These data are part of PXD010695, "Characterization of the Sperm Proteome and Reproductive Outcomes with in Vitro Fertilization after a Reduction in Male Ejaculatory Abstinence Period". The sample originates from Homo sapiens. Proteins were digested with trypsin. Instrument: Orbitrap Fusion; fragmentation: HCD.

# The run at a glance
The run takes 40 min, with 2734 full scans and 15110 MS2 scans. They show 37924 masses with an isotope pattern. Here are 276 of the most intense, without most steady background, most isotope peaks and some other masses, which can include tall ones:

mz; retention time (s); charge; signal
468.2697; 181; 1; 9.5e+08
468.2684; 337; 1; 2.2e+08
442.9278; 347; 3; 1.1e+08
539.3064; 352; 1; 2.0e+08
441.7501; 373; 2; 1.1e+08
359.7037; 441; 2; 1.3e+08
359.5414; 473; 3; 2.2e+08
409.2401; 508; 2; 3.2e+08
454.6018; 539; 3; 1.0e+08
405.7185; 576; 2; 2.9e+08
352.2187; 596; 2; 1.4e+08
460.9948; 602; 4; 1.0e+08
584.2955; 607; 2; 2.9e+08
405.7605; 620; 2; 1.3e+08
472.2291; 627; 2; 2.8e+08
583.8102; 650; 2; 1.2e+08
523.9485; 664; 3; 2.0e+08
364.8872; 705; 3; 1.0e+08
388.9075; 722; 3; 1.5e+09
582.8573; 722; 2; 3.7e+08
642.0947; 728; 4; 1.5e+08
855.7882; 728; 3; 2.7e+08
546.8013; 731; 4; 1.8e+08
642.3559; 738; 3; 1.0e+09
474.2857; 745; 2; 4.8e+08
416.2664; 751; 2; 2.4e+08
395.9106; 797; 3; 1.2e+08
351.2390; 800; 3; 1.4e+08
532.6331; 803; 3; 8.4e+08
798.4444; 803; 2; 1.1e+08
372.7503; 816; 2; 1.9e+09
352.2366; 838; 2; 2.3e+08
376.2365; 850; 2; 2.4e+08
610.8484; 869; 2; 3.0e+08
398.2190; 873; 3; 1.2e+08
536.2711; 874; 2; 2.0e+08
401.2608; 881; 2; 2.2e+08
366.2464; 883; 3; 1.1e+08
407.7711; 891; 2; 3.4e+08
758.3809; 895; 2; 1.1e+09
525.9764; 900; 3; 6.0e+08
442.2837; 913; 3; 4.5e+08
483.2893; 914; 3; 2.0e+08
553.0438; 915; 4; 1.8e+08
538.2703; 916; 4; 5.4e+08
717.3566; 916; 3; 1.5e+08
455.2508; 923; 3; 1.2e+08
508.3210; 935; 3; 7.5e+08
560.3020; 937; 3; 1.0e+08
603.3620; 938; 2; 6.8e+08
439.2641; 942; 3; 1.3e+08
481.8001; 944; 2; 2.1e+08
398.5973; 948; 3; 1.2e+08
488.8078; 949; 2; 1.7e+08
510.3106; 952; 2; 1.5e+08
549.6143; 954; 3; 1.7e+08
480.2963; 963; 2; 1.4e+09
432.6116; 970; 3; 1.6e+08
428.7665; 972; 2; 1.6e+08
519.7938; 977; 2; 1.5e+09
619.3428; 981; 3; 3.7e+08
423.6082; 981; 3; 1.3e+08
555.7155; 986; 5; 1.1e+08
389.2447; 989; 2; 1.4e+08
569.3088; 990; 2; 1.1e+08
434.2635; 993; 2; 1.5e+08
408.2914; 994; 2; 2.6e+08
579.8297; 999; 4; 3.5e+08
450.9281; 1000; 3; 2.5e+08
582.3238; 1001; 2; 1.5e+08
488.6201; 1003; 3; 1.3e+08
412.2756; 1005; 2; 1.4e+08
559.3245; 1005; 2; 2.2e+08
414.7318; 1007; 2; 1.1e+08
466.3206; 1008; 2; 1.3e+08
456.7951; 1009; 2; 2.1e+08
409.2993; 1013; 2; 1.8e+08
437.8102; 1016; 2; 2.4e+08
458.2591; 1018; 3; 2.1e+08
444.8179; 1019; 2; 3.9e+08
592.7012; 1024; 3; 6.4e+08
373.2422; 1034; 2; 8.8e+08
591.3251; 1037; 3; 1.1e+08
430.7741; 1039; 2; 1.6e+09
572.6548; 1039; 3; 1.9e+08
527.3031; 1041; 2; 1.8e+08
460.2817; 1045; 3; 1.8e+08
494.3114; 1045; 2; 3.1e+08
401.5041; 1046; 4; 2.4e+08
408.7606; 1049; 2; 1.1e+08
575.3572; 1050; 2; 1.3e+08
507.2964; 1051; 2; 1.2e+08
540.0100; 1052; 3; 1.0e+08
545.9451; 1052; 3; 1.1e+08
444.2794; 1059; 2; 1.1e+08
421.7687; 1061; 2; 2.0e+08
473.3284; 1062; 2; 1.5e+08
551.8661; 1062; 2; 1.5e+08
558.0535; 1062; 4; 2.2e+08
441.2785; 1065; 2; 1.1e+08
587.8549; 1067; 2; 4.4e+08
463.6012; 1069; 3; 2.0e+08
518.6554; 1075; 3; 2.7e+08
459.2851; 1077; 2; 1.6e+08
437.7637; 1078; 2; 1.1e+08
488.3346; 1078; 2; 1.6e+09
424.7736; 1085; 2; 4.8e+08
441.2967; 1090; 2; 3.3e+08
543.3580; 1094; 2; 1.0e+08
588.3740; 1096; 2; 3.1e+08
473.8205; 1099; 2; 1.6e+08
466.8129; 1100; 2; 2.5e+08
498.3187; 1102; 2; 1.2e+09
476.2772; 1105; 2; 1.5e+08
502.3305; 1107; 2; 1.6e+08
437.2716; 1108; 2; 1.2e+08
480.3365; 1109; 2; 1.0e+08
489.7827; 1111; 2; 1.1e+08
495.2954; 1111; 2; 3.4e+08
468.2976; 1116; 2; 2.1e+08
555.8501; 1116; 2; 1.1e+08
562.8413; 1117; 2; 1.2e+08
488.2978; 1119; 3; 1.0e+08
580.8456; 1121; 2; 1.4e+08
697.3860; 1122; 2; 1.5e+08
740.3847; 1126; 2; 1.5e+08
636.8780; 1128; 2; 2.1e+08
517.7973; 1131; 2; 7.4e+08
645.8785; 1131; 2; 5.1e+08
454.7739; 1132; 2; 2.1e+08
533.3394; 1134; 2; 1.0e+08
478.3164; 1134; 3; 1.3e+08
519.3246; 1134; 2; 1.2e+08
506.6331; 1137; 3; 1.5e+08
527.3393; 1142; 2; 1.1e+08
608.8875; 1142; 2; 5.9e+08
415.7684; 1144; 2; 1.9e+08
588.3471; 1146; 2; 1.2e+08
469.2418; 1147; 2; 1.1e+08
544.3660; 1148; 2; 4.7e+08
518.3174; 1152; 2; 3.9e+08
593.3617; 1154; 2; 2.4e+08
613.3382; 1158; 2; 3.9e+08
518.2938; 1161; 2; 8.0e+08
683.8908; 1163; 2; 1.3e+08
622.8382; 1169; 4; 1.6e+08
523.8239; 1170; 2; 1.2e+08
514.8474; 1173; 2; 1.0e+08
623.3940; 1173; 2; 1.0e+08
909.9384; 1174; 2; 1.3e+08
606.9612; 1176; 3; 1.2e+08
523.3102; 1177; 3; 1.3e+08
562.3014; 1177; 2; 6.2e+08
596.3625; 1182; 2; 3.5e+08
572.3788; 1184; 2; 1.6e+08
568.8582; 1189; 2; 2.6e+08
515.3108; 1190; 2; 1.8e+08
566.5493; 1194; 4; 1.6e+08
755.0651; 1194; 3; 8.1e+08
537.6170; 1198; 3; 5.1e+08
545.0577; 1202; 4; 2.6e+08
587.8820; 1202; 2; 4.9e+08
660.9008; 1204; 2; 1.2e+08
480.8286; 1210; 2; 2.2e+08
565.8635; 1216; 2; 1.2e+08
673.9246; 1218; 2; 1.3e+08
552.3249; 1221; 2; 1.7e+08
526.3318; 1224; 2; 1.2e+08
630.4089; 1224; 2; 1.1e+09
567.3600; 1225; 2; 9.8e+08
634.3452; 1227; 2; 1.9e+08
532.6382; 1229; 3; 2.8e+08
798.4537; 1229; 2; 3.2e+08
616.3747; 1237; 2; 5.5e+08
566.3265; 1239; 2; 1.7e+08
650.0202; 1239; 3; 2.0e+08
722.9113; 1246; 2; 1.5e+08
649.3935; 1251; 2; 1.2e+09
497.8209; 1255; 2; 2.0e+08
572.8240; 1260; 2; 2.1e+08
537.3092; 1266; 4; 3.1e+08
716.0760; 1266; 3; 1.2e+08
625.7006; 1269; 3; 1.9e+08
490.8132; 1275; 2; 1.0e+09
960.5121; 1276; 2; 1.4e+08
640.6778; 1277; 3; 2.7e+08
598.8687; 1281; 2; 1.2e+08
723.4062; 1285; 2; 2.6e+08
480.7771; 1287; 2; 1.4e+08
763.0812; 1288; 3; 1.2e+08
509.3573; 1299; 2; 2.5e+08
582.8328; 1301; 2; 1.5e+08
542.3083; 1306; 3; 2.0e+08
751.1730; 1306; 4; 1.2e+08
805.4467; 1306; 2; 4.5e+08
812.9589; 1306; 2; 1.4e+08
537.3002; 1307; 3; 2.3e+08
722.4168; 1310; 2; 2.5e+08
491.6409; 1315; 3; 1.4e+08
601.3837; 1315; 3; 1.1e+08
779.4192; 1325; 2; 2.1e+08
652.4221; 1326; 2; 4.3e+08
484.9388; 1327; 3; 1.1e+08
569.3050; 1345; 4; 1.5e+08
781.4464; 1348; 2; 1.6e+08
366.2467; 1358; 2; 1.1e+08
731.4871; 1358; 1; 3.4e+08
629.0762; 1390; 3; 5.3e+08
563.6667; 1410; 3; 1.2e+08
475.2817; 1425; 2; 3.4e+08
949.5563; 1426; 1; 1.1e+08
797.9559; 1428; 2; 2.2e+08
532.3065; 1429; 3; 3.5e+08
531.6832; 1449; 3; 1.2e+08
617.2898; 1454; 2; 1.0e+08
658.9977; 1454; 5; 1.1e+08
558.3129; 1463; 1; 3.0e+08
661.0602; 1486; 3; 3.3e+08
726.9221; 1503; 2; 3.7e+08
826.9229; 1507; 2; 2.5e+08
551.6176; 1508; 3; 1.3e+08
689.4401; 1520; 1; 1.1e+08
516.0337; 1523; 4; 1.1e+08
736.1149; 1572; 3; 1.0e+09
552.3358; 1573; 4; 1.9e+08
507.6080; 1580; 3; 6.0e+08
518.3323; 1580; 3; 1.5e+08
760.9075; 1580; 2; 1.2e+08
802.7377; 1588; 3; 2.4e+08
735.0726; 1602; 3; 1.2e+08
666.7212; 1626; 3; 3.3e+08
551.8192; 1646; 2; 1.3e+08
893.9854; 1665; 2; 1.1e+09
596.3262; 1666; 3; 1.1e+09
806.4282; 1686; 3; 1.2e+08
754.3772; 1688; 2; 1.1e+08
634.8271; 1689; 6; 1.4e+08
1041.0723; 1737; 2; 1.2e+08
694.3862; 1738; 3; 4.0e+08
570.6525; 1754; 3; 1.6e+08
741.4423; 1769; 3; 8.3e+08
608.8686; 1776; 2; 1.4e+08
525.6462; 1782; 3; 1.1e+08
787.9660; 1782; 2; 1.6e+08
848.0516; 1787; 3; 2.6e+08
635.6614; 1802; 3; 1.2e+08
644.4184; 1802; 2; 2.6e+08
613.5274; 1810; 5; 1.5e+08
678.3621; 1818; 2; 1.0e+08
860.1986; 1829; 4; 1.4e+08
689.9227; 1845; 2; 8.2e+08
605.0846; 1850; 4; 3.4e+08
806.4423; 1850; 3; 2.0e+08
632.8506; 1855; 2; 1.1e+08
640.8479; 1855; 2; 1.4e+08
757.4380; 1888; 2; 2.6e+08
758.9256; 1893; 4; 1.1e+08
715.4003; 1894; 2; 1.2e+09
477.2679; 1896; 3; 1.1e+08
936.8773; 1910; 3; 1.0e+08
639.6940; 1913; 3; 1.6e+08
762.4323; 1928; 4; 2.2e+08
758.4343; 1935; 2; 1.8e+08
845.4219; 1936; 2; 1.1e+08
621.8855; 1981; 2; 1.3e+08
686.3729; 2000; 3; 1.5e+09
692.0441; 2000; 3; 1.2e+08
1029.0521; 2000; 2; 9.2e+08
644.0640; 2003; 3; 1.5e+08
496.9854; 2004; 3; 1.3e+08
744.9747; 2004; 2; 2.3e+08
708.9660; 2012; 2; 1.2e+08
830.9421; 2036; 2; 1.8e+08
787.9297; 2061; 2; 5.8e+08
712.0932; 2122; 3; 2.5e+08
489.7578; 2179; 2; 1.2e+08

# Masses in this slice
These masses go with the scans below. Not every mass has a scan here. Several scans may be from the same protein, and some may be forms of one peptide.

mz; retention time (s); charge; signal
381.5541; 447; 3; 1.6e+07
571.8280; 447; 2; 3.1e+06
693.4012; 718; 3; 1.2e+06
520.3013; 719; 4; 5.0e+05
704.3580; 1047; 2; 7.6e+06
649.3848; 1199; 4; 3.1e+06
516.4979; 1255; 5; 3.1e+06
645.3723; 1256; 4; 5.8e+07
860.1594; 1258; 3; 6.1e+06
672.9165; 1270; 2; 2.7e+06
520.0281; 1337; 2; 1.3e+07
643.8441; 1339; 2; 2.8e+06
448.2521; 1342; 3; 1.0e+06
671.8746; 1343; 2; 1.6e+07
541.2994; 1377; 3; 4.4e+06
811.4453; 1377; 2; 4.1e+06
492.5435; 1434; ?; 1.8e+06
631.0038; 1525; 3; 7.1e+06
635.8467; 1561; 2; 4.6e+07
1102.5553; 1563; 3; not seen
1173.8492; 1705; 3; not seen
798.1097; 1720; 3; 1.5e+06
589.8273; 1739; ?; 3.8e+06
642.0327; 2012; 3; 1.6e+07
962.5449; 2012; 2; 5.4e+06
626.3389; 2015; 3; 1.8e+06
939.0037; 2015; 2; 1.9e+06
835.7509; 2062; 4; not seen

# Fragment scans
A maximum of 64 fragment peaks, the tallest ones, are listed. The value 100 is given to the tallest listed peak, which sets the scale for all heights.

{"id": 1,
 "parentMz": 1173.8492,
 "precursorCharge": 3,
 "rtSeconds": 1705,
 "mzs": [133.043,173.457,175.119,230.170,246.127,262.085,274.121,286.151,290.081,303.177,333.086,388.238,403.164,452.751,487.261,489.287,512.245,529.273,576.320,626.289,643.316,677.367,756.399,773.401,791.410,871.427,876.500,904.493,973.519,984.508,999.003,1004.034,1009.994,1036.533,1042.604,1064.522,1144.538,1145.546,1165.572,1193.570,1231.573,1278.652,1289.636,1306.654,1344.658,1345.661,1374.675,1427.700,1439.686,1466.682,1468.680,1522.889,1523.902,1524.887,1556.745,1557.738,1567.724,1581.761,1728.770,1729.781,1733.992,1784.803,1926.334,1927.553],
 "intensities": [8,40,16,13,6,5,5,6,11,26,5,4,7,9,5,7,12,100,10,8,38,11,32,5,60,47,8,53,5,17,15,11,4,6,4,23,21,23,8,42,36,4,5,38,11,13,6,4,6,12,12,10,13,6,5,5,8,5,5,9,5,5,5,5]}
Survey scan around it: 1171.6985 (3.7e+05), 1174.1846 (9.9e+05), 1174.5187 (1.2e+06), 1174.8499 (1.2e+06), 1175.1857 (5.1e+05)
Fragment annotation: y1 (175.119), y2 (303.177), y4 (529.273), y5 (643.316), y6 (756.399), y7 (871.427), y8 (984.508), y9 (1144.538), y10 (1231.573), y11 (1344.658), b2 (388.238), b3 (489.287), b4 (576.320), b5 (677.367), b6 (791.410), b7 (904.493), b8 (1064.522), b9 (1193.570), b10 (1306.654), b11 (1466.682), b12 (1567.724), y2-NH3 (286.151), y4-NH3 (512.245), y5-NH3 (626.289), y12-CH4SO (1427.700), y13-CH4SO (1556.745), b6-H2O (773.401), b10-NH3 (1289.636), a7 (876.500), a8 (1036.533), a9 (1165.572), a10 (1278.652), int IC[Carbamidomethyl]-CO (246.127), int C[Carbamidomethyl]T (262.085), int IC[Carbamidomethyl] (274.121), int C[Carbamidomethyl]E (290.081), int C[Carbamidomethyl]GD (333.086), int IC[Carbamidomethyl]E (403.164), imm(C(cam)) (133.043), whole tag (230.170), y9 13C (1145.546), y11 13C (1345.661), y13-CH4SO 13C (1557.738)
Call: [TMT6plex]-ASTSTNIC[Carbamidomethyl]ELC[Carbamidomethyl]TC[Carbamidomethyl]GDEM[Oxidation]LSC[Carbamidomethyl]IDLNPEQR, secure, 99%

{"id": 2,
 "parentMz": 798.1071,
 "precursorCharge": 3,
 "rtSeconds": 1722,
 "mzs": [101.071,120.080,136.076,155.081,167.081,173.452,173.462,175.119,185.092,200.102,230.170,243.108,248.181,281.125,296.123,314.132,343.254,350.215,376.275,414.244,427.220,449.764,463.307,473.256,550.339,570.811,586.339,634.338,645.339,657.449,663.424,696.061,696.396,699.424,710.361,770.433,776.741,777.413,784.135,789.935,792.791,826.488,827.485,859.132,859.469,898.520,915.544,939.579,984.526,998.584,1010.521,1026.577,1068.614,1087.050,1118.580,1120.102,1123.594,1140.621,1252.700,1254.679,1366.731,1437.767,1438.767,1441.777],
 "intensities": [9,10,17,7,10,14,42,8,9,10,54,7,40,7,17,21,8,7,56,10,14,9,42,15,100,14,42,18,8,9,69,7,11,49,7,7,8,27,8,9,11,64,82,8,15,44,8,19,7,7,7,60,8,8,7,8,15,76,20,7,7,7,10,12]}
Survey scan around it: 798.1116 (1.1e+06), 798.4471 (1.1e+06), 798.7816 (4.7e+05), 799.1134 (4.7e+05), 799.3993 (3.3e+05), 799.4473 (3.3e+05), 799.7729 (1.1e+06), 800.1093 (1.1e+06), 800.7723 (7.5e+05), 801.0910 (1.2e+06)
Fragment annotation: y1 (376.275), y2 (463.307), y3 (550.339), y4 (663.424), y5 (826.488), y6 (939.579), y7 (1068.614), y9 (1252.700), y10 (1366.731), b2 (473.256), b3 (586.339), b4 (699.424), b5 (827.485), b6 (898.520), b7 (1026.577), b8 (1140.621), b8-NH3 (1123.594), a7 (998.584), int PS-H2O (167.081), int PS (185.092), int QA (200.102), int QN (243.108), int PSE-H2O (296.123), int PSE (314.132), int PSEL (427.220), imm(Q) (101.071), imm(Y) (136.076), whole tag (230.170)
Call: [TMT6plex]-NELLQAQNPSELYLSSK[TMT6plex], secure, 99%

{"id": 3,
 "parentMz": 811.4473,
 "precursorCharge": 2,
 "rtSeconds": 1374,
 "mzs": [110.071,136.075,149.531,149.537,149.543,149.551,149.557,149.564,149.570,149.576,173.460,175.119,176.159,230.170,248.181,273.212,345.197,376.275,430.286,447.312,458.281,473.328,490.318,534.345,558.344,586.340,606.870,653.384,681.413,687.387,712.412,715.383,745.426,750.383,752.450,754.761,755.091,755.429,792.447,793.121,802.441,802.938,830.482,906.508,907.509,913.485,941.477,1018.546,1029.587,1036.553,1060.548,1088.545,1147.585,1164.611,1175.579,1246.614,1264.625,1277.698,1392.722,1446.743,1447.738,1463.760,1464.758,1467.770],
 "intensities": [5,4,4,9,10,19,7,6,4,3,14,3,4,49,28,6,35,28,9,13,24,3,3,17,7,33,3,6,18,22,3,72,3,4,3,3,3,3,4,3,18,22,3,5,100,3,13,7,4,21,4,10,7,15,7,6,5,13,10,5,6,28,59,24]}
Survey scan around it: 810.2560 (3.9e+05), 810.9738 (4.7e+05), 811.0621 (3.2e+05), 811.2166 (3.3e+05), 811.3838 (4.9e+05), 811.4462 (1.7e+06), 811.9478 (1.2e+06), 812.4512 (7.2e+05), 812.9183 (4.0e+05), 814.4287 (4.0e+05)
Fragment annotation: y1 (376.275), y2 (447.312), y3 (534.345), y4 (681.413), y6 (907.509), y7 (1036.553), y8 (1164.611), y9 (1277.698), b1 (345.197), b2 (458.281), b3 (586.340), b4 (715.383), b6 (941.477), b7 (1088.545), b8 (1175.579), b9 (1246.614), y5-H2O (792.447), y7-H2O (1018.546), y8-NH3 (1147.585), a2 (430.286), a3 (558.344), a4 (687.387), a6 (913.485), a7 (1060.548), prec-H2O^2 (802.441), prec-NH3^2 (802.938), whole tag (230.170)
Call: [TMT6plex]-DLQEPEFSAK[TMT6plex], secure, 99%

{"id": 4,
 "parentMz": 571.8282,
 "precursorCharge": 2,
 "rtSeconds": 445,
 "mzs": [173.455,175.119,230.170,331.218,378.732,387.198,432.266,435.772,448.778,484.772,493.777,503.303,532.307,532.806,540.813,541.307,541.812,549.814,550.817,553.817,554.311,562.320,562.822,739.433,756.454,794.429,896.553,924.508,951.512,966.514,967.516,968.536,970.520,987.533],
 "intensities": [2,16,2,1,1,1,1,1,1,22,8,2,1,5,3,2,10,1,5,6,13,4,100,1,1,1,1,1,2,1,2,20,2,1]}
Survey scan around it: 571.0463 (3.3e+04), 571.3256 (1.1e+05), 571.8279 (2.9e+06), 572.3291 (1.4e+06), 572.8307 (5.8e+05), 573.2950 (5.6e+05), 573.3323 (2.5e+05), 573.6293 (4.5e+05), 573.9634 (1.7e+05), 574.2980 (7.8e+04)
Fragment annotation: y1 (175.119), y3 (387.198), b1 (331.218), b2 (432.266), b3 (503.303), b5 (756.454), b5^2 (378.732), b7 (968.536), b7^2 (484.772), y7-H2O (794.429), b5-NH3 (739.433), b7-NH3 (951.512), prec-H2O^2 (562.822), whole tag (230.170)
Call: [TMT6plex]-TTAPRPDR, probable, 90%

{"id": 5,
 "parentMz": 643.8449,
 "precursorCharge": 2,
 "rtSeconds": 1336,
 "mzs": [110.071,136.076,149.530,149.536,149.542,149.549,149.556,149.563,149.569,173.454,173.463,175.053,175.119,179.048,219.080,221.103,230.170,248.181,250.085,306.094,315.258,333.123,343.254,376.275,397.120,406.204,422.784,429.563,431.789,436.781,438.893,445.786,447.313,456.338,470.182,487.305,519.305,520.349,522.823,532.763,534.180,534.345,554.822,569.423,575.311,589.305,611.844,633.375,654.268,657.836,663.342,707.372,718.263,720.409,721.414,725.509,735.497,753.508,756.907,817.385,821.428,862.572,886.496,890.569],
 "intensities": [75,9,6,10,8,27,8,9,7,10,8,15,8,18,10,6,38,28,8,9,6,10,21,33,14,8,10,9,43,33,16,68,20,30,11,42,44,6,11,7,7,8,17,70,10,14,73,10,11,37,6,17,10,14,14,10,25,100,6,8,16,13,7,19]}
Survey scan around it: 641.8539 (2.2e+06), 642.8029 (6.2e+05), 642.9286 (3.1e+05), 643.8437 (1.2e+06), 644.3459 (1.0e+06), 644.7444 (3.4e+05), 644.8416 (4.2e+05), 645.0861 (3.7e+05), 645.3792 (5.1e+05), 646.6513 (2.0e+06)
Fragment annotation: y1 (179.048), y2 (250.085), y3 (397.120), y4 (534.180), y6 (718.263), b1 (343.254), b2 (456.338), b3 (569.423), b5 (753.508), b6 (890.569), b6^2 (445.786), b7^2 (519.305), b8^2 (554.822), y3-CH4SO (333.123), y4-CH4SO (470.182), y6-CH4SO (654.268), b5-H2O (735.497), b6-H2O^2 (436.781), a1 (315.258), a5 (725.509), a6 (862.572), prec-CH4SO^2 (611.844), int M[Oxidation]A (219.080), imm(H) (110.071), whole tag (230.170)
Call: [TMT6plex]-LILPSHM[Oxidation]AC[Carbamidomethyl], secure, 99%

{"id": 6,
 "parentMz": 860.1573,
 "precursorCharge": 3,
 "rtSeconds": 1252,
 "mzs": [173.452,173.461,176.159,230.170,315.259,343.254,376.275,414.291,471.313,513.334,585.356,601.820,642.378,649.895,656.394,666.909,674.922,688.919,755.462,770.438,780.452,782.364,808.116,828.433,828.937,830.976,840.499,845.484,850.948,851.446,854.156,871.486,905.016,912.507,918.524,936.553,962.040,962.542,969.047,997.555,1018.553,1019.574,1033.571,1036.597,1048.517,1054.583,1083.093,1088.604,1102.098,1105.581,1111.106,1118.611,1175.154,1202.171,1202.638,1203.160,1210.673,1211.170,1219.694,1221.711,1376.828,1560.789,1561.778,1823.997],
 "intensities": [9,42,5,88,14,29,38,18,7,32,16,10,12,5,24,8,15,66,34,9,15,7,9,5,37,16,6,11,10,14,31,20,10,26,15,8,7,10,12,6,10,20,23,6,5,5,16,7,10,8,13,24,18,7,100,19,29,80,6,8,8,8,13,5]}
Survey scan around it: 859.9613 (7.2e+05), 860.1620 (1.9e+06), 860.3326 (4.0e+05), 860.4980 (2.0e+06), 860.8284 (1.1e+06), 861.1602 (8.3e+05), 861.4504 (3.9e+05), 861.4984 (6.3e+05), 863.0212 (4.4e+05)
Fragment annotation: y1 (376.275), y2 (513.334), y3 (642.378), y4 (770.438), y5 (871.486), y6 (1018.553), y7 (1105.581), y8 (1202.638), y8^2 (601.820), y9^2 (780.452), y10^2 (830.976), y11 (1823.997), y11^2 (912.507), y12^2 (962.040), y13^2 (997.555), y14^2 (1054.583), y15^2 (1083.093), y16^2 (1118.611), b1 (343.254), b2 (414.291), b3 (471.313), b4 (585.356), b5 (656.394), b6 (755.462), b7 (918.524), b8 (1019.574), b9 (1376.828), b9^2 (688.919), b13^2 (905.016), b14^2 (969.047), b15^2 (1033.571), b16^2 (1102.098), b12-H2O^2 (845.484), a1 (315.259), prec-H2O^3 (854.156), whole tag (230.170), y12^2 13C (962.542)
Call: [TMT6plex]-LAGNAVYTK[TMT6plex]PSFTQEHK[TMT6plex], secure, 99%

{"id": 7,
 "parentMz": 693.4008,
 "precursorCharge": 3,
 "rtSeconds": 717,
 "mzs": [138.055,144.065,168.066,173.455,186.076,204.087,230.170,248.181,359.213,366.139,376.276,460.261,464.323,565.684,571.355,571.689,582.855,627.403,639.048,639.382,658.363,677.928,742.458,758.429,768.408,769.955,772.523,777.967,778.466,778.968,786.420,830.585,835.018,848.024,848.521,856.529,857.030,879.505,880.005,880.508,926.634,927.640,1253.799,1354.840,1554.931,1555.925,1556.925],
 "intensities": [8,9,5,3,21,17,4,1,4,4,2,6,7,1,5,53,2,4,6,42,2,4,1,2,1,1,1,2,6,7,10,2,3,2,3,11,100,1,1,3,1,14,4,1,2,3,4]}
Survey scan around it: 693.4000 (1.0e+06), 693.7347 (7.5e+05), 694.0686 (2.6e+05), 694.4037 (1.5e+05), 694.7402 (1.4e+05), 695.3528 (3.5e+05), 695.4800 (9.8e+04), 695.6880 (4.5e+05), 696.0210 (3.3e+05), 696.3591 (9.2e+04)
Fragment annotation: y1 (376.276), y3 (830.585), y4 (927.640), y4^2 (464.323), y7 (1253.799), y7^2 (627.403), y8 (1354.840), y8^2 (677.928), b1 (359.213), b2 (460.261), b4 (658.363), b5 (786.420), b5-H2O (768.408), a5 (758.429), HexNAc fragment oxonium (138.055), HexNAc fragment oxonium (144.065), HexNAc-2H2O oxonium (168.066), HexNAc-H2O oxonium (186.076), HexNAc oxonium (204.087), HexHexNAc oxonium (366.139), Y0^3 (571.689), Y1^3 (639.382), Y0^2 (857.030), whole tag (230.170)
Call: [TMT6plex]-ETPTQPPK[TMT6plex]K[TMT6plex], carrying O-linked sugar of composition HexNAc1Hex1 (+365.132 Da) at an undetermined site, probable, 90%

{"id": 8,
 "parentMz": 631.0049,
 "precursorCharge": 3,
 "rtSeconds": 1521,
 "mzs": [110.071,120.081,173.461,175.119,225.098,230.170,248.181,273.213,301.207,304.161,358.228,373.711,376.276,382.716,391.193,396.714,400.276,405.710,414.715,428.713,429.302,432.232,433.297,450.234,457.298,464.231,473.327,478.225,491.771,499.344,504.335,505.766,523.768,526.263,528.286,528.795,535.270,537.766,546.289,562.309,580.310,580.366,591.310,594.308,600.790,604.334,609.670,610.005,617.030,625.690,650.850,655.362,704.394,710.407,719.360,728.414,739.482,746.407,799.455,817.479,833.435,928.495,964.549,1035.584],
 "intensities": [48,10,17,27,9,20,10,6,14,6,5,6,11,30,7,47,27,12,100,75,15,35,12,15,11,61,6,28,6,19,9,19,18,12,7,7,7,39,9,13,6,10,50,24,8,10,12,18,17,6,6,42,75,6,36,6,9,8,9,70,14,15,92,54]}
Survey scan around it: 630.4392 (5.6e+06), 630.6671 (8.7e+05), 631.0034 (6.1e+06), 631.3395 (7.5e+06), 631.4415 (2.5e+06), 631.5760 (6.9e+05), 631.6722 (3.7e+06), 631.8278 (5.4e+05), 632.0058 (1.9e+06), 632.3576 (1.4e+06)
Fragment annotation: y1 (175.119), y2 (304.161), y3 (391.193), y4 (478.225), y5 (591.310), y6 (704.394), y7 (817.479), y8 (964.549), y9 (1035.584), b1 (358.228), b2 (457.298), b3 (604.334), b4 (719.360), b5^2 (428.713), b6^2 (464.231), b7^2 (537.766), b8^2 (594.308), b9^2 (650.850), b4-CH4SO (655.362), a2 (429.302), prec-CH4SO^3 (609.670), imm(H) (110.071), imm(F) (120.081), whole tag (230.170), prec-CH4SO^3 13C (610.005)
Call: [TMT6plex]-QVM[Oxidation]DHAFLLLSSER, secure, 99%

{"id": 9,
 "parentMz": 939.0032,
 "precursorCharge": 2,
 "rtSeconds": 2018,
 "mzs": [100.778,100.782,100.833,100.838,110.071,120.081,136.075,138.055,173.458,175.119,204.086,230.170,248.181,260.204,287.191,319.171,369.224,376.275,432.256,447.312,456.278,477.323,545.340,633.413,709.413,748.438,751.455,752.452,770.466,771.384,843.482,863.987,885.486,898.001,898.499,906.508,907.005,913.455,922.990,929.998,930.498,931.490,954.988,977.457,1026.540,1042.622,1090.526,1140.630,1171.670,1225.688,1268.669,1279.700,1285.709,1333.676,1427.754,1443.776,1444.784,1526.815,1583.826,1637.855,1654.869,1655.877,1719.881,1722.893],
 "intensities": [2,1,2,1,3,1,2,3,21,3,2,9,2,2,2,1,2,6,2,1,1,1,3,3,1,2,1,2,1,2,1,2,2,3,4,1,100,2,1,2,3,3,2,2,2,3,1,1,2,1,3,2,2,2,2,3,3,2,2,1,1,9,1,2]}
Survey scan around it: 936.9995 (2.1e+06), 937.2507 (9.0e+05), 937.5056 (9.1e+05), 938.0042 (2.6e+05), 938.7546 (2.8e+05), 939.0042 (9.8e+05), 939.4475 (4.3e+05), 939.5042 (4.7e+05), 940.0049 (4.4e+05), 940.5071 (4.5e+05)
Fragment annotation: y1 (175.119), y3 (319.171), y4 (432.256), y5 (545.340), y10 (1042.622), y11 (1171.670), y12 (1285.709), y14 (1443.776), b1 (287.191), b8 (977.457), b9 (1090.526), y12-NH3 (1268.669), y15-CH4SO (1526.815), b6-CH4SO (771.384), b8-CH4SO (913.455), b9-CH4SO (1026.540), b12-H2O (1427.754), prec-CH4SO^2 (907.005), prec-H2O^2 (929.998), prec-NH3^2 (930.498), whole tag (230.170), y14 13C (1444.784)
Call: [TMT6plex]-GM[Oxidation]GTNEAAIIEILSGR, probable, 90%

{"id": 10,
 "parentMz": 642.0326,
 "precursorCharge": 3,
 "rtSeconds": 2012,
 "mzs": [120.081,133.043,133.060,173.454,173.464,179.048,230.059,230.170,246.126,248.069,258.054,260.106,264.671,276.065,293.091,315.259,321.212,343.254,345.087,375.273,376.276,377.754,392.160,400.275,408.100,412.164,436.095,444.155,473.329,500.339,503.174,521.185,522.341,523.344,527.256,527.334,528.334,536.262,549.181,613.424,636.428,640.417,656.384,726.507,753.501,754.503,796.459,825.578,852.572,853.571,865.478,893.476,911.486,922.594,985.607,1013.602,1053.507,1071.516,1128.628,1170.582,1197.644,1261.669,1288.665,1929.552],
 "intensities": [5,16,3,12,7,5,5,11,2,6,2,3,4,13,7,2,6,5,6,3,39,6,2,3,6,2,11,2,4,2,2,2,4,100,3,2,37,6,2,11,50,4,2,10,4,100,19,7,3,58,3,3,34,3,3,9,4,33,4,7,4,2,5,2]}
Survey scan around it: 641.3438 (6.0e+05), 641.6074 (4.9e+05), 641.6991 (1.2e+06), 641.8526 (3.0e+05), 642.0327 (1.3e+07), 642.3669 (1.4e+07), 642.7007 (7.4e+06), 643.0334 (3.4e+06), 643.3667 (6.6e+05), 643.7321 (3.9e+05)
Fragment annotation: y1 (376.276), y2 (523.344), y3 (636.428), y4 (796.459), y5 (911.486), y6 (1071.516), y6^2 (536.262), y7 (1170.582), b1 (343.254), b2 (400.275), b3 (528.334), b5 (754.503), b6 (853.571), b7 (1013.602), b8 (1128.628), b9 (1288.665), a1 (315.259), a3 (500.339), a5 (726.507), a6 (825.578), a7 (985.607), int C[Carbamidomethyl]N[Deamidated]-CO (248.069), int VC[Carbamidomethyl] (260.106), int C[Carbamidomethyl]N[Deamidated] (276.065), int C[Carbamidomethyl]N[Deamidated]C[Carbamidomethyl] (436.095), int C[Carbamidomethyl]N[Deamidated]C[Carbamidomethyl]I (549.181), imm(F) (120.081), imm(C(cam)) (133.043), whole tag (230.170)
Call: [TMT6plex]-IGQLLVC[Carbamidomethyl]N[Deamidated]C[Carbamidomethyl]IFK[TMT6plex], secure, 99%

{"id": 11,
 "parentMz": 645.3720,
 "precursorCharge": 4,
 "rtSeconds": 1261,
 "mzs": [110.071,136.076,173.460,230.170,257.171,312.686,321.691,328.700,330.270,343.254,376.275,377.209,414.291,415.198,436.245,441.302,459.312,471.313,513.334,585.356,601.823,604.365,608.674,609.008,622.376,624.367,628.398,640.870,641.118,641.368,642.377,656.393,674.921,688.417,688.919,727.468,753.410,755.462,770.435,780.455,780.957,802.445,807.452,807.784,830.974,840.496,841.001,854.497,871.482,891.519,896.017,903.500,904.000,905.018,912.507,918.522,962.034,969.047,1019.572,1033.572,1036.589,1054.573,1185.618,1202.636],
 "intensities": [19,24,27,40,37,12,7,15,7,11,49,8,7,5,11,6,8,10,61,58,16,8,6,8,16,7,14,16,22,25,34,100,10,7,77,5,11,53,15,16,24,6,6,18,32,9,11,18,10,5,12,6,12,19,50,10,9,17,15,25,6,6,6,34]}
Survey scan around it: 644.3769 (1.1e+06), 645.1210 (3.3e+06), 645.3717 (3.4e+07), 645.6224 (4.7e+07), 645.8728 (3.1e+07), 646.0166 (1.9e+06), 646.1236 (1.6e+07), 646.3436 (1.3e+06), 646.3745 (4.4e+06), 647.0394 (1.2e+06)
Same neutral mass as scan 6, in a different charge state and at about the same time. Shared peaks include that scan's y5, y8, y8^2, y9^2, y10^2, y11^2, y12^2 and y14^2.
Fragment annotation: y1 (376.275), y2 (513.334), y2^2 (257.171), y3 (642.377), y3^2 (321.691), y4 (770.435), y5 (871.482), y5^2 (436.245), y8 (1202.636), y8^2 (601.823), y9^2 (780.455), y10^2 (830.974), y11^2 (912.507), y11^3 (608.674), y12^2 (962.034), y14^2 (1054.573), b1 (343.254), b2 (414.291), b3 (471.313), b4 (585.356), b5 (656.393), b6 (755.462), b7 (918.522), b8 (1019.572), b9^2 (688.919), b11^2 (780.957), b12^2 (854.497), b13^2 (905.018), b14^2 (969.047), b15^2 (1033.572), y3-H2O (624.367), y3-H2O^2 (312.686), y4-NH3 (753.410), y4-NH3^2 (377.209), y8-NH3 (1185.618), y11-H2O^2 (903.500), y11-NH3^2 (904.000), b13-H2O^2 (896.017), a5 (628.398), a6 (727.468), prec-H2O^4 (640.870), prec-NH3^4 (641.118), int TK[TMT6plex]-H2O (441.302), int TK[TMT6plex] (459.312), int YTK[TMT6plex]-H2O (604.365), int YTK[TMT6plex] (622.376), imm(H) (110.071), imm(Y) (136.076), whole tag (230.170), y11^3 13C (609.008), prec-NH3^4 13C (641.368)
Call: [TMT6plex]-LAGNAVYTK[TMT6plex]PSFTQEHK[TMT6plex], secure, 99%

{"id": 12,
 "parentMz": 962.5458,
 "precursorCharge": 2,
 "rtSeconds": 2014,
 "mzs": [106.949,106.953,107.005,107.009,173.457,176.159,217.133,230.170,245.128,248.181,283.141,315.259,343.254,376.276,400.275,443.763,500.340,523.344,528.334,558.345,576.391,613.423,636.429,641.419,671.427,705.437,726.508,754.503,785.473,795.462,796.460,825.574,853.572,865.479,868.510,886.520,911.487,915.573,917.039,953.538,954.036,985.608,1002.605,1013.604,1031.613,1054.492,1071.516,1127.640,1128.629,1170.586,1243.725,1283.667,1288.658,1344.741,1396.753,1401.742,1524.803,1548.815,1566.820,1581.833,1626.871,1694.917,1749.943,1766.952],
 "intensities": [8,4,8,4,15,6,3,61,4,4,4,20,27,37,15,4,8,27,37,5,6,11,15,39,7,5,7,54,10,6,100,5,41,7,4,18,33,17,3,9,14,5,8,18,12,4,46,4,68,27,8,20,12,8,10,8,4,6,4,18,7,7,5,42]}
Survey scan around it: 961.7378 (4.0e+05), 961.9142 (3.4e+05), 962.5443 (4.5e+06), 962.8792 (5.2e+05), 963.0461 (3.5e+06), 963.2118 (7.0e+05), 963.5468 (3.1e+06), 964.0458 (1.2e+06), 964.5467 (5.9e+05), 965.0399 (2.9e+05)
Same neutral mass as scan 10, in a different charge state and at about the same time. Recurring here: scan 10's b9, y1, y2, y3, y4, y5, y6 and y7.
Fragment annotation: y1 (376.276), y2 (523.344), y3 (636.429), y4 (796.460), y5 (911.487), y6 (1071.516), y7 (1170.586), y8 (1283.667), y9 (1396.753), y10 (1524.803), y11 (1581.833), b1 (343.254), b2 (400.275), b3 (528.334), b4 (641.419), b5 (754.503), b6 (853.572), b7 (1013.604), b8 (1128.629), b9 (1288.658), b10 (1401.742), b11 (1548.815), y6-NH3 (1054.492), a1 (315.259), a3 (500.340), a4 (613.423), a5 (726.508), a6 (825.574), a7 (985.608), prec-H2O^2 (953.538), prec-NH3^2 (954.036), whole tag (230.170)
Call: [TMT6plex]-IGQLLVC[Carbamidomethyl]N[Deamidated]C[Carbamidomethyl]IFK[TMT6plex], secure, 99%

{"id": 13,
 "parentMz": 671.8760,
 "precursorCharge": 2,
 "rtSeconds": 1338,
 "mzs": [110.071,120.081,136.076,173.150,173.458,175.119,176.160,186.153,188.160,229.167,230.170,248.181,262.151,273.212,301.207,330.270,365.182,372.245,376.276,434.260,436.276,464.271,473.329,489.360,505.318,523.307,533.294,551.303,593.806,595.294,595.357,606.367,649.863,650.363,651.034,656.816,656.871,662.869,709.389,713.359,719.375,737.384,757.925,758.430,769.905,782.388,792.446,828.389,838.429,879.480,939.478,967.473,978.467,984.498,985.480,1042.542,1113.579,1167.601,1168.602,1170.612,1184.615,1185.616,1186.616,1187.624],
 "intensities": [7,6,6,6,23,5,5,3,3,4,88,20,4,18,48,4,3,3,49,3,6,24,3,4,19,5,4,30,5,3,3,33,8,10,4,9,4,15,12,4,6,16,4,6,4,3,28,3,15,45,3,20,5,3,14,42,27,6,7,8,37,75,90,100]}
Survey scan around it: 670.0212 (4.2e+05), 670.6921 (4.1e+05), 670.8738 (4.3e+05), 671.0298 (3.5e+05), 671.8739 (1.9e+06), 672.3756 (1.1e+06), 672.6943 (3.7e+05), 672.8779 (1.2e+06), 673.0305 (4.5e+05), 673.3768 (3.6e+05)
Fragment annotation: y1 (376.276), y2 (505.318), y3 (606.367), y4 (792.446), y5 (879.480), y6 (1042.542), b1 (301.207), b2 (464.271), b3 (551.303), b4 (737.384), b5 (838.429), b6 (967.473), b3-H2O (533.294), b4-H2O (719.375), a1 (273.212), a2 (436.276), a3 (523.307), a4 (709.389), a6 (939.478), prec-H2O^2 (662.869), imm(Y) (136.076), whole tag (230.170)
Call: [TMT6plex]-AYSWTEK[TMT6plex], secure, 99%

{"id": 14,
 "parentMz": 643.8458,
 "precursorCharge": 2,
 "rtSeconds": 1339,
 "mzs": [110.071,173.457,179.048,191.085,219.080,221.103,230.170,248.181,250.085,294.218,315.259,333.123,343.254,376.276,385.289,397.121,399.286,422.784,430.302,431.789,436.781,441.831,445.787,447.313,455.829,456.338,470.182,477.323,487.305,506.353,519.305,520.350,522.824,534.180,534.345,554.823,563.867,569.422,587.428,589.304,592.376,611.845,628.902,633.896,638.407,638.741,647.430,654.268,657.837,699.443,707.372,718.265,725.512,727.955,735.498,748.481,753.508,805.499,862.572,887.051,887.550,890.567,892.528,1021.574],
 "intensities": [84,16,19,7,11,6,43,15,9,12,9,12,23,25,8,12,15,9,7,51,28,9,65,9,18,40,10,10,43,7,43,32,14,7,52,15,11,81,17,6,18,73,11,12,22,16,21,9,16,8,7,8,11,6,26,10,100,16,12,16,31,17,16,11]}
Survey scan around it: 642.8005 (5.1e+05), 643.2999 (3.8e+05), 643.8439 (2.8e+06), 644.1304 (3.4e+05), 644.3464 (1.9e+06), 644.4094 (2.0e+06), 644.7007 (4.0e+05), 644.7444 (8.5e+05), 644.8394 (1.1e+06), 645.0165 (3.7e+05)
Same precursor as scan 5 and at about the same time. Recurring here: that scan's b6^2, b7^2, b8^2, y1, y2, y3, y4 and y6.
Fragment annotation: y1 (179.048), y2 (250.085), y3 (397.121), y4 (534.180), y6 (718.265), b1 (343.254), b2 (456.338), b3 (569.422), b5 (753.508), b6 (890.567), b6^2 (445.787), b7^2 (519.305), b8^2 (554.823), y3-CH4SO (333.123), y4-CH4SO (470.182), y6-CH4SO (654.268), b5-H2O (735.498), b6-H2O^2 (436.781), a1 (315.259), a5 (725.512), a6 (862.572), prec-CH4SO^2 (611.845), int M[Oxidation]A-CO (191.085), int M[Oxidation]A (219.080), imm(H) (110.071), whole tag (230.170)
Call: [TMT6plex]-LILPSHM[Oxidation]AC[Carbamidomethyl], secure, 99%

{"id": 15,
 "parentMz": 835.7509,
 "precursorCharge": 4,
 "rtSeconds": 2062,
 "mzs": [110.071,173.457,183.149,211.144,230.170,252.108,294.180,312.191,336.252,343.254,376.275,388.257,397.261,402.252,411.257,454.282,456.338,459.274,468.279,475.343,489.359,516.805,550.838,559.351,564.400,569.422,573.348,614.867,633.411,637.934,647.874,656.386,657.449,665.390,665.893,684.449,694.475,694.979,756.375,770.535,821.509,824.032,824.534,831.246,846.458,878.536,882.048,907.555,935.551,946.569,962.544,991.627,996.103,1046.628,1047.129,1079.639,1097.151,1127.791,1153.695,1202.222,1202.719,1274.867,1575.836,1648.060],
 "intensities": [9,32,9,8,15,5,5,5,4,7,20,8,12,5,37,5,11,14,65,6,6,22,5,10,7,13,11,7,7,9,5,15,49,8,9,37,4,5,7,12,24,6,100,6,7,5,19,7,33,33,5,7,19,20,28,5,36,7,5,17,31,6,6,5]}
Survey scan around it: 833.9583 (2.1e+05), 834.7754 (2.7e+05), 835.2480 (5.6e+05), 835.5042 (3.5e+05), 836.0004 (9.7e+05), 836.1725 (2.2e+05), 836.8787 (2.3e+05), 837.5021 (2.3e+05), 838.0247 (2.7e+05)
Fragment annotation: y1 (376.275), y2 (489.359), y4 (657.449), y5 (770.535), y6 (1127.791), y6^2 (564.400), y7 (1274.867), y7^2 (637.934), y8^2 (694.475), y10 (1648.060), y10^2 (824.534), y11^2 (882.048), y12^2 (946.569), y13^2 (996.103), y14^2 (1046.628), y15^2 (1097.151), y16^2 (1153.695), y17^2 (1202.222), b1 (343.254), b2 (456.338), b3 (569.422), b4 (684.449), b5 (821.509), b5^2 (411.257), b6 (935.551), b6^2 (468.279), b7^2 (516.805), b8^2 (573.348), b5-H2O^2 (402.252), b6-H2O^2 (459.274), b9-H2O^2 (614.867), b10-H2O^2 (665.390), a6 (907.555), int PL-CO (183.149), int PL (211.144), int HN (252.108), int PLT-H2O (294.180), int PLT (312.191), int PYLFK[TMT6plex] (878.536), imm(H) (110.071), whole tag (230.170), b10-H2O^2 13C (665.893), y8^2 13C (694.979), y14^2 13C (1047.129), y17^2 13C (1202.719)
Call: [TMT6plex]-LILN[Deamidated]HNPLTTVEDPYLFK[TMT6plex]LPALK[TMT6plex] with an M+2 precursor, probable, 90%

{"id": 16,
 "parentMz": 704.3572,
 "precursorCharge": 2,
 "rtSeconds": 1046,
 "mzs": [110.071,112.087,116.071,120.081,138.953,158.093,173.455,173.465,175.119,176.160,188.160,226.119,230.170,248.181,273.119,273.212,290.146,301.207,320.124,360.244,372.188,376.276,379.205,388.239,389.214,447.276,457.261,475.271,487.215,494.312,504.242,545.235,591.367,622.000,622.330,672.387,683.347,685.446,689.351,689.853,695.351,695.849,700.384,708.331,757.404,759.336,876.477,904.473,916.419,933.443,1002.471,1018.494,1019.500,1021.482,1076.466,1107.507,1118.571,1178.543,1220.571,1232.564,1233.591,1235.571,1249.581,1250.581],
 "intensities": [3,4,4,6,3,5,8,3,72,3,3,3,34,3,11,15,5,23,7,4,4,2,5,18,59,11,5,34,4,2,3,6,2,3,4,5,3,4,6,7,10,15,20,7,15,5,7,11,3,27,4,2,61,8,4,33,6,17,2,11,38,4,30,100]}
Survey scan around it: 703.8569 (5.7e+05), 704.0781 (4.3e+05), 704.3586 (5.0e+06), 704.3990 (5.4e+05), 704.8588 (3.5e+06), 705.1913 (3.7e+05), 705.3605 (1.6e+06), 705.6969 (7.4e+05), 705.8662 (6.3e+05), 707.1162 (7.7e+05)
Fragment annotation: y1 (175.119), y2 (290.146), y3 (389.214), y4 (504.242), y6 (708.331), y8 (933.443), y10 (1107.507), b1 (301.207), b2 (388.239), b3 (475.271), b5 (700.384), b6 (757.404), b7 (904.473), b8 (1019.500), b9 (1118.571), b10 (1233.591), y1-NH3 (158.093), y2-NH3 (273.119), y3-NH3 (372.188), y4-NH3 (487.215), y8-NH3 (916.419), b3-H2O (457.261), b8-NH3 (1002.471), a1 (273.212), a2 (360.244), a3 (447.276), a5 (672.387), a7 (876.477), prec-H2O^2 (695.351), prec-NH3^2 (695.849), int PQ (226.119), int GFD (320.124), int PQGFD (545.235), imm(R-NH3) (112.087), imm(F) (120.081), whole tag (230.170)
Call: [TMT6plex]-ASSPQGFDVDR, secure, 99%

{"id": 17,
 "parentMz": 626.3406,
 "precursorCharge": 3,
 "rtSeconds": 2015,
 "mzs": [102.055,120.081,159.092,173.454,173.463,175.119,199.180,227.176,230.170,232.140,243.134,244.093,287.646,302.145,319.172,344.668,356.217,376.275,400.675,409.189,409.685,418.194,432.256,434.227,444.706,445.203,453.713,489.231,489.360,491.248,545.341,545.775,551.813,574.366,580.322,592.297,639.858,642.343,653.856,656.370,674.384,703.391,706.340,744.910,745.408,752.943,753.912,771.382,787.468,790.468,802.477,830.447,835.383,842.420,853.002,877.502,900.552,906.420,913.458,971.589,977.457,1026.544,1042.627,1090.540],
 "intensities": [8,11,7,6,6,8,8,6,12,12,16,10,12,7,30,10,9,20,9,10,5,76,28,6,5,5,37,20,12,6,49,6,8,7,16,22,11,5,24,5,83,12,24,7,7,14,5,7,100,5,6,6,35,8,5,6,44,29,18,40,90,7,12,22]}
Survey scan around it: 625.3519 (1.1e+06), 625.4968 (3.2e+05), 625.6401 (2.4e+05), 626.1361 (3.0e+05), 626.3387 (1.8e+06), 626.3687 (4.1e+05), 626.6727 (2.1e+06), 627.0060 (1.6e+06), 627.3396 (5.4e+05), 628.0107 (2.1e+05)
The same neutral mass as scan 9, at another charge and at about the same time. The peaks in common include scan 9's b8, b9, y1, y3, y4, y5 and y10.
Fragment annotation: y1 (175.119), y2 (232.140), y3 (319.172), y4 (432.256), y5 (545.341), y6 (674.384), y7 (787.468), y8 (900.552), y9 (971.589), y10 (1042.627), b2 (434.227), b3 (491.248), b4 (592.297), b5 (706.340), b6 (835.383), b7 (906.420), b8 (977.457), b9 (1090.540), y3-NH3 (302.145), y6-H2O (656.370), b5-CH4SO (642.343), b6-CH4SO (771.382), b7-CH4SO (842.420), b8-CH4SO (913.458), b9-CH4SO (1026.544), int II-CO (199.180), int II (227.176), int IE (243.134), int NE (244.093), int IIE (356.217), imm(E) (102.055), whole tag (230.170)
Call: [TMT6plex]-GM[Oxidation]GTNEAAIIEILSGR, secure, 99%

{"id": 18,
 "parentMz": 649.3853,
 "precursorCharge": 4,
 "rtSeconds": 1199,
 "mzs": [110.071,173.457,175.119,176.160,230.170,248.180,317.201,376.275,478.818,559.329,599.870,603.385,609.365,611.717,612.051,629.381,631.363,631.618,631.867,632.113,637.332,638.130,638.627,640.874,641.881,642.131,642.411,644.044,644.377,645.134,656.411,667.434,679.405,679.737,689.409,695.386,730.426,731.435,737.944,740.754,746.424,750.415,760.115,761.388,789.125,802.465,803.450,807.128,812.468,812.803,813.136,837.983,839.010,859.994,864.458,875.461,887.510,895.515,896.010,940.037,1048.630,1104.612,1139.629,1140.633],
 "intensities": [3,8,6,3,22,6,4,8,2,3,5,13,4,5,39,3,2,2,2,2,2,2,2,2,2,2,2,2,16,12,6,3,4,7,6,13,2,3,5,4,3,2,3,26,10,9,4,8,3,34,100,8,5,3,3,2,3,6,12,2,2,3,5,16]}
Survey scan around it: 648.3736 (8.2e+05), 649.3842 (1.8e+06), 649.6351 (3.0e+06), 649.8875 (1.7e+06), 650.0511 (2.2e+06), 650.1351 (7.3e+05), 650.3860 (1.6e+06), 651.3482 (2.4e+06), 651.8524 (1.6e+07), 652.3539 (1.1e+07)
Fragment annotation: y1 (376.275), y7^2 (603.385), y9^2 (689.409), y11^3 (612.051), y13^3 (679.405), y15^3 (760.115), b1 (317.201), b3 (559.329), b5 (761.388), b7^2 (609.365), b9^2 (695.386), prec-NH3^4 (645.134), int DVK[TMT6plex]G (629.381), int K[TMT6plex]GDT (631.363), int GNLK[TMT6plex] (642.411), whole tag (230.170), y13^3 13C (679.737)
Call: [TMT6plex]-SLESDVK[TMT6plex]GDTSGNLK[TMT6plex]K[TMT6plex], probable, 90%

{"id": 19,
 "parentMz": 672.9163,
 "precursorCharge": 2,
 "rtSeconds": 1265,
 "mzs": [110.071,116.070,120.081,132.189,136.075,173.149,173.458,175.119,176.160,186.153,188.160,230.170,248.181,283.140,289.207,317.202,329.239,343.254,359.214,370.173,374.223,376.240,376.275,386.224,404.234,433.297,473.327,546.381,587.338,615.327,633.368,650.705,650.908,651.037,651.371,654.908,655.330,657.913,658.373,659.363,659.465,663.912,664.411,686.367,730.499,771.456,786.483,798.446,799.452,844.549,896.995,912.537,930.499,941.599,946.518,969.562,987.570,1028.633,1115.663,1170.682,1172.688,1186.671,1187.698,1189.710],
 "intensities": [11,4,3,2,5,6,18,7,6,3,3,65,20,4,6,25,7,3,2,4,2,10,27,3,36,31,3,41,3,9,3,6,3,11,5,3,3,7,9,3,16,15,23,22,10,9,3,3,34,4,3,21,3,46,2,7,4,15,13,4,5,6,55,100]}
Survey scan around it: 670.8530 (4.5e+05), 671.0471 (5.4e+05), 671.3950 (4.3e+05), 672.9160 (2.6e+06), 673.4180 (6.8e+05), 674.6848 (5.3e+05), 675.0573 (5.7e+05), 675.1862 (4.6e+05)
Fragment annotation: y1 (376.275), y2 (433.297), y3 (546.381), y4 (659.465), y5 (730.499), y6 (844.549), y7 (941.599), y8 (1028.633), b1 (317.202), b2 (404.234), b4 (615.327), b5 (686.367), b6 (799.452), b7 (912.537), b8 (969.562), b2-H2O (386.224), a1 (289.207), a2 (376.240), a4 (587.338), a5 (658.373), a6 (771.456), prec-H2O^2 (663.912), int PNA (283.140), int SPNA (370.173), whole tag (230.170), prec-H2O^2 13C (664.411)
Call: [TMT6plex]-SSPNAILGK[TMT6plex], secure, 99%

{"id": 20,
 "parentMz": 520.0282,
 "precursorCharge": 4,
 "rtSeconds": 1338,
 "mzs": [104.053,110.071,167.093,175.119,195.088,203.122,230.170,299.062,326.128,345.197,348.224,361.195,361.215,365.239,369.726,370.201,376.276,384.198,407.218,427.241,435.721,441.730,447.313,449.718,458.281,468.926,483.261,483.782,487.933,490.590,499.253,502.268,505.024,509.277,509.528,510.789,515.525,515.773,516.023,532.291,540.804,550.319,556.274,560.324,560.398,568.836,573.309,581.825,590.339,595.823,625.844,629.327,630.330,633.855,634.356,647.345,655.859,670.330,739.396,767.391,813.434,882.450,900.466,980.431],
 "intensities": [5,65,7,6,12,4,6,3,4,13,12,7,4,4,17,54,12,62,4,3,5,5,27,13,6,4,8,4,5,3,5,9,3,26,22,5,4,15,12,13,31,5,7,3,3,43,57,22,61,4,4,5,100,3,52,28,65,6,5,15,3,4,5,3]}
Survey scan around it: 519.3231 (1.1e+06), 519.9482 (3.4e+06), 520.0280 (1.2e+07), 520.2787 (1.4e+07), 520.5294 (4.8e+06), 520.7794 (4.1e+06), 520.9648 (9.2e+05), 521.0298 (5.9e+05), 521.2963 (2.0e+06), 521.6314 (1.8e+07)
Fragment annotation: no ion series assigned
Call: no peptide assigned

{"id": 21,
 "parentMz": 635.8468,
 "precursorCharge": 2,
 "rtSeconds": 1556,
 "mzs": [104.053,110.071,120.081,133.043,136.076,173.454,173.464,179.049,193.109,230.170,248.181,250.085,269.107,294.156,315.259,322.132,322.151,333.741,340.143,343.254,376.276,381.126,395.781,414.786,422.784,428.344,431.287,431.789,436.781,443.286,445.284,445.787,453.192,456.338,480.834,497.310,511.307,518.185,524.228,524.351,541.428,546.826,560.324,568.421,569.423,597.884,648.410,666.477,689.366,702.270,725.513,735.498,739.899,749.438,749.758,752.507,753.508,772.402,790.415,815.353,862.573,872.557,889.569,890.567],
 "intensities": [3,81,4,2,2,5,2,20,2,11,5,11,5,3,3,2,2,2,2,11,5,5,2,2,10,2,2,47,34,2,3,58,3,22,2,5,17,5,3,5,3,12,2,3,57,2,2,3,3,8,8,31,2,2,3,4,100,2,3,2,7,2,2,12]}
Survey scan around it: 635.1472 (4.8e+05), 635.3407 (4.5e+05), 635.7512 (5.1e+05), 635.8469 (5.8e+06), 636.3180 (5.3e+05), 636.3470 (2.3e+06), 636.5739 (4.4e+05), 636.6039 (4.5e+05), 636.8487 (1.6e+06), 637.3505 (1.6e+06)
Against scan 5, this peptide measures about 16.00 Da lighter. The peaks in common include that scan's b1, b2, b3, b5, b6, b6^2, y1 and y2. Shifted by that mass, divided by the ion's charge: scan 5's b7^2 to 511.307, b8^2 to 546.826, y3 to 381.126, y4 to 518.185, y6 to 702.270.
Fragment annotation: y1 (179.049), y2 (250.085), y3 (381.126), y4 (518.185), y6 (702.270), y7 (815.353), b1 (343.254), b2 (456.338), b3 (569.423), b4 (666.477), b5 (753.508), b6 (890.567), b6^2 (445.787), b7^2 (511.307), b8^2 (546.826), b5-H2O (735.498), b6-H2O (872.557), b6-H2O^2 (436.781), a1 (315.259), a2 (428.344), a3 (541.428), a5 (725.513), a6 (862.573), int HM (269.107), int PSH (322.151), int HMA (340.143), int PSHM (453.192), int PSHMA (524.228), imm(M) (104.053), imm(H) (110.071), imm(C(cam)) (133.043), whole tag (230.170)
Call: [TMT6plex]-LILPSHMAC[Carbamidomethyl], secure, 99%

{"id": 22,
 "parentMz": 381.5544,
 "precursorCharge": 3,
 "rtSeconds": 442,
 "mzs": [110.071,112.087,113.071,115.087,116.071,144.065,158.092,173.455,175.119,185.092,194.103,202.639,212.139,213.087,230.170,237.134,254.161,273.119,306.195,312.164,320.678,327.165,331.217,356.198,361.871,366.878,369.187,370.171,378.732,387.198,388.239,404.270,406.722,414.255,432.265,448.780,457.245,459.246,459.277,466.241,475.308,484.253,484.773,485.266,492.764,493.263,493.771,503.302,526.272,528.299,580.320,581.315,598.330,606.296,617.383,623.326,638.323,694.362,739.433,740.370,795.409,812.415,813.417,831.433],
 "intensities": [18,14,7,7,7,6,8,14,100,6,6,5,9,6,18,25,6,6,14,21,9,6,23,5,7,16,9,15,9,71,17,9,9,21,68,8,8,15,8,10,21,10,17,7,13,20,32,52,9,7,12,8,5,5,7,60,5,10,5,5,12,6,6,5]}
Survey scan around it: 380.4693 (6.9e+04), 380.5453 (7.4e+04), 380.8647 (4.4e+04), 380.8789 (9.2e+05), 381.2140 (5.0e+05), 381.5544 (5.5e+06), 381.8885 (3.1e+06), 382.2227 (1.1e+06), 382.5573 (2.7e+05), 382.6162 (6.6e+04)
The same neutral mass as scan 4, at another charge and at about the same time. Shared peaks include that scan's b1, b2, b3, b5^2, b7^2, y1 and y3.
Fragment annotation: y1 (175.119), y3 (387.198), y3^2 (194.103), y5^2 (320.678), y6^2 (356.198), y7^2 (406.722), b1 (331.217), b2 (432.265), b3 (503.302), b5^2 (378.732), b7^2 (484.773), y1-NH3 (158.092), y2-NH3 (273.119), y3-H2O (369.187), y3-NH3 (370.171), y4-NH3 (526.272), y5-NH3 (623.326), y5-NH3^2 (312.164), y6-NH3 (694.362), y7-NH3 (795.409), b2-H2O (414.255), b5-NH3 (739.433), a2 (404.270), a3 (475.308), int PD-CO (185.092), int PD (213.087), int PR (254.161), int PRPD (466.241), imm(R-NH3) (112.087), whole tag (230.170)
Call: [TMT6plex]-TTAPRPDR, secure, 98%

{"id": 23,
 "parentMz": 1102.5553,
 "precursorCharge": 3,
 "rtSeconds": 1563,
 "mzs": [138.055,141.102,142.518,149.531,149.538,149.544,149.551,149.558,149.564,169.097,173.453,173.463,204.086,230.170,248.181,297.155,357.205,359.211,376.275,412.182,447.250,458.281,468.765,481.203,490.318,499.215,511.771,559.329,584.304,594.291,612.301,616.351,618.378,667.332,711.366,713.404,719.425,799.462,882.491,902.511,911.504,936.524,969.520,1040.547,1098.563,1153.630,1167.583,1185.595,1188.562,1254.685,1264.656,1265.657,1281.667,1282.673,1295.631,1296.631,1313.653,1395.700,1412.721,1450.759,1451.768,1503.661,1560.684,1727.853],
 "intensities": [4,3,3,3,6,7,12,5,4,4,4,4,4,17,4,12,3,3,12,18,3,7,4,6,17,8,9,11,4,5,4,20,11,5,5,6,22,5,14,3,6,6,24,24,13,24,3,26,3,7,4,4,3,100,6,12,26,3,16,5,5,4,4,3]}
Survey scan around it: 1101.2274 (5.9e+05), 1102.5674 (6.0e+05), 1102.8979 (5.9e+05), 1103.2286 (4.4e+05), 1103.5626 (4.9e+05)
Fragment annotation: y1 (376.275), y2 (490.318), y3 (618.378), y4 (719.425), y5 (882.491), y6 (969.520), y7 (1098.563), y8 (1185.595), y9 (1313.653), y10 (1412.721), y13 (1727.853), b1 (359.211), b2 (458.281), b3 (559.329), b4 (616.351), b5 (713.404), b7 (911.504), b8 (1040.547), b9 (1153.630), b10 (1282.673), b12 (1450.759), y8-H2O (1167.583), y9-H2O (1295.631), y9-NH3 (1296.631), y10-NH3 (1395.700), b10-H2O (1264.656), a10 (1254.685), int PA-CO (141.102), int PA (169.097), int PAQ (297.155), int PAQD (412.182), int PAQDS (499.215), int PAQDSL (612.301), int PPTELE (667.332), whole tag (230.170), b10-H2O 13C (1265.657), b12 13C (1451.768)
Call: [TMT6plex]-EVTGPPTELEPAQDSLVQSESYTQNK[TMT6plex], probable, 90%

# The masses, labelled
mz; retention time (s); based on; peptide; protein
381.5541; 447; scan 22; [TMT6plex]-TTAPRPDR; LRRC37A (or a close relative)
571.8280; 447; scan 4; [TMT6plex]-TTAPRPDR; LRRC37A (or a close relative)
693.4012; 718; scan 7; [TMT6plex]-ETPTQPPK[TMT6plex]K[TMT6plex] with O-linked sugar of composition HexNAc1Hex1 (+365.132 Da); the site is not settled; LRRC37A (or a close relative)
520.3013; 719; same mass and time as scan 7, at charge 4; [TMT6plex]-ETPTQPPK[TMT6plex]K[TMT6plex] + O-linked sugar of composition HexNAc1Hex1 (+365.132 Da) (site open); LRRC37A (or a close relative)
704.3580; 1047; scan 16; [TMT6plex]-ASSPQGFDVDR; ANXA13
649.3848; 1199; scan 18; [TMT6plex]-SLESDVK[TMT6plex]GDTSGNLK[TMT6plex]K[TMT6plex]; ANXA13
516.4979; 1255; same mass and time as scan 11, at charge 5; [TMT6plex]-LAGNAVYTK[TMT6plex]PSFTQEHK[TMT6plex]; LRRC37A (or a close relative)
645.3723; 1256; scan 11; [TMT6plex]-LAGNAVYTK[TMT6plex]PSFTQEHK[TMT6plex]; LRRC37A (or a close relative)
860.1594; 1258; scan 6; [TMT6plex]-LAGNAVYTK[TMT6plex]PSFTQEHK[TMT6plex]; LRRC37A (or a close relative)
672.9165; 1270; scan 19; [TMT6plex]-SSPNAILGK[TMT6plex]; TGM4
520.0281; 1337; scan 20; unknown; -
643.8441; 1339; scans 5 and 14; [TMT6plex]-LILPSHM[Oxidation]AC[Carbamidomethyl]; LRRC37A (or a close relative)
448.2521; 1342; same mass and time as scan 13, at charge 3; [TMT6plex]-AYSWTEK[TMT6plex]; LRRC37A (or a close relative)
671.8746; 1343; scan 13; [TMT6plex]-AYSWTEK[TMT6plex]; LRRC37A (or a close relative)
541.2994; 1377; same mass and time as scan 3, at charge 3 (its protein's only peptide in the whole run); [TMT6plex]-DLQEPEFSAK[TMT6plex]; HNMT (rests on one peptide)
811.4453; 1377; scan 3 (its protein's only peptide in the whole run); [TMT6plex]-DLQEPEFSAK[TMT6plex]; HNMT (rests on one peptide)
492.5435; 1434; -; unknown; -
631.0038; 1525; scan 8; [TMT6plex]-QVM[Oxidation]DHAFLLLSSER; TGM4
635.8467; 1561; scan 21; [TMT6plex]-LILPSHMAC[Carbamidomethyl]; LRRC37A (or a close relative)
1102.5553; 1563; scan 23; [TMT6plex]-EVTGPPTELEPAQDSLVQSESYTQNK[TMT6plex]; LRRC37A (or a close relative)
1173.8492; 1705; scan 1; [TMT6plex]-ASTSTNIC[Carbamidomethyl]ELC[Carbamidomethyl]TC[Carbamidomethyl]GDEM[Oxidation]LSC[Carbamidomethyl]IDLNPEQR; LRRC37A (or a close relative)
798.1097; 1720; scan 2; [TMT6plex]-NELLQAQNPSELYLSSK[TMT6plex]; BAG5
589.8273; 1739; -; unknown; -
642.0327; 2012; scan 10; [TMT6plex]-IGQLLVC[Carbamidomethyl]N[Deamidated]C[Carbamidomethyl]IFK[TMT6plex]; TGM4
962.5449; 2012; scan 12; [TMT6plex]-IGQLLVC[Carbamidomethyl]N[Deamidated]C[Carbamidomethyl]IFK[TMT6plex]; TGM4
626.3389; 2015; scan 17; [TMT6plex]-GM[Oxidation]GTNEAAIIEILSGR; ANXA13
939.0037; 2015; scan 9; [TMT6plex]-GM[Oxidation]GTNEAAIIEILSGR; ANXA13
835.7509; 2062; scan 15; [TMT6plex]-LILN[Deamidated]HNPLTTVEDPYLFK[TMT6plex]LPALK[TMT6plex] with an M+2 precursor; LRRC37A (or a close relative)

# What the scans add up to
- Scans 1, 4, 5, 6, 7, 11, 13, 14, 15, 21, 22 and 23: 8 peptides of Leucine-rich repeat-containing protein 37A (LRRC37A, A6NMS7). These scans cover residues 569-577, 772-779, 789-814, 824-851, 887-893, 969-991, 1018-1026 and 1226-1242 of its 1700 residues. Each could also come from a close relative.
- Scans 8, 10, 12 and 19: 3 peptides of Protein-glutamine gamma-glutamyltransferase 4 (TGM4, P49221). These scans cover residues 107-115, 449-462 and 599-610 of its 684 residues.
- Scans 9, 16, 17 and 18: 3 peptides of Annexin A13 (ANXA13, P27216). These scans cover residues 8-18, 29-44 and 135-150 of its 316 residues.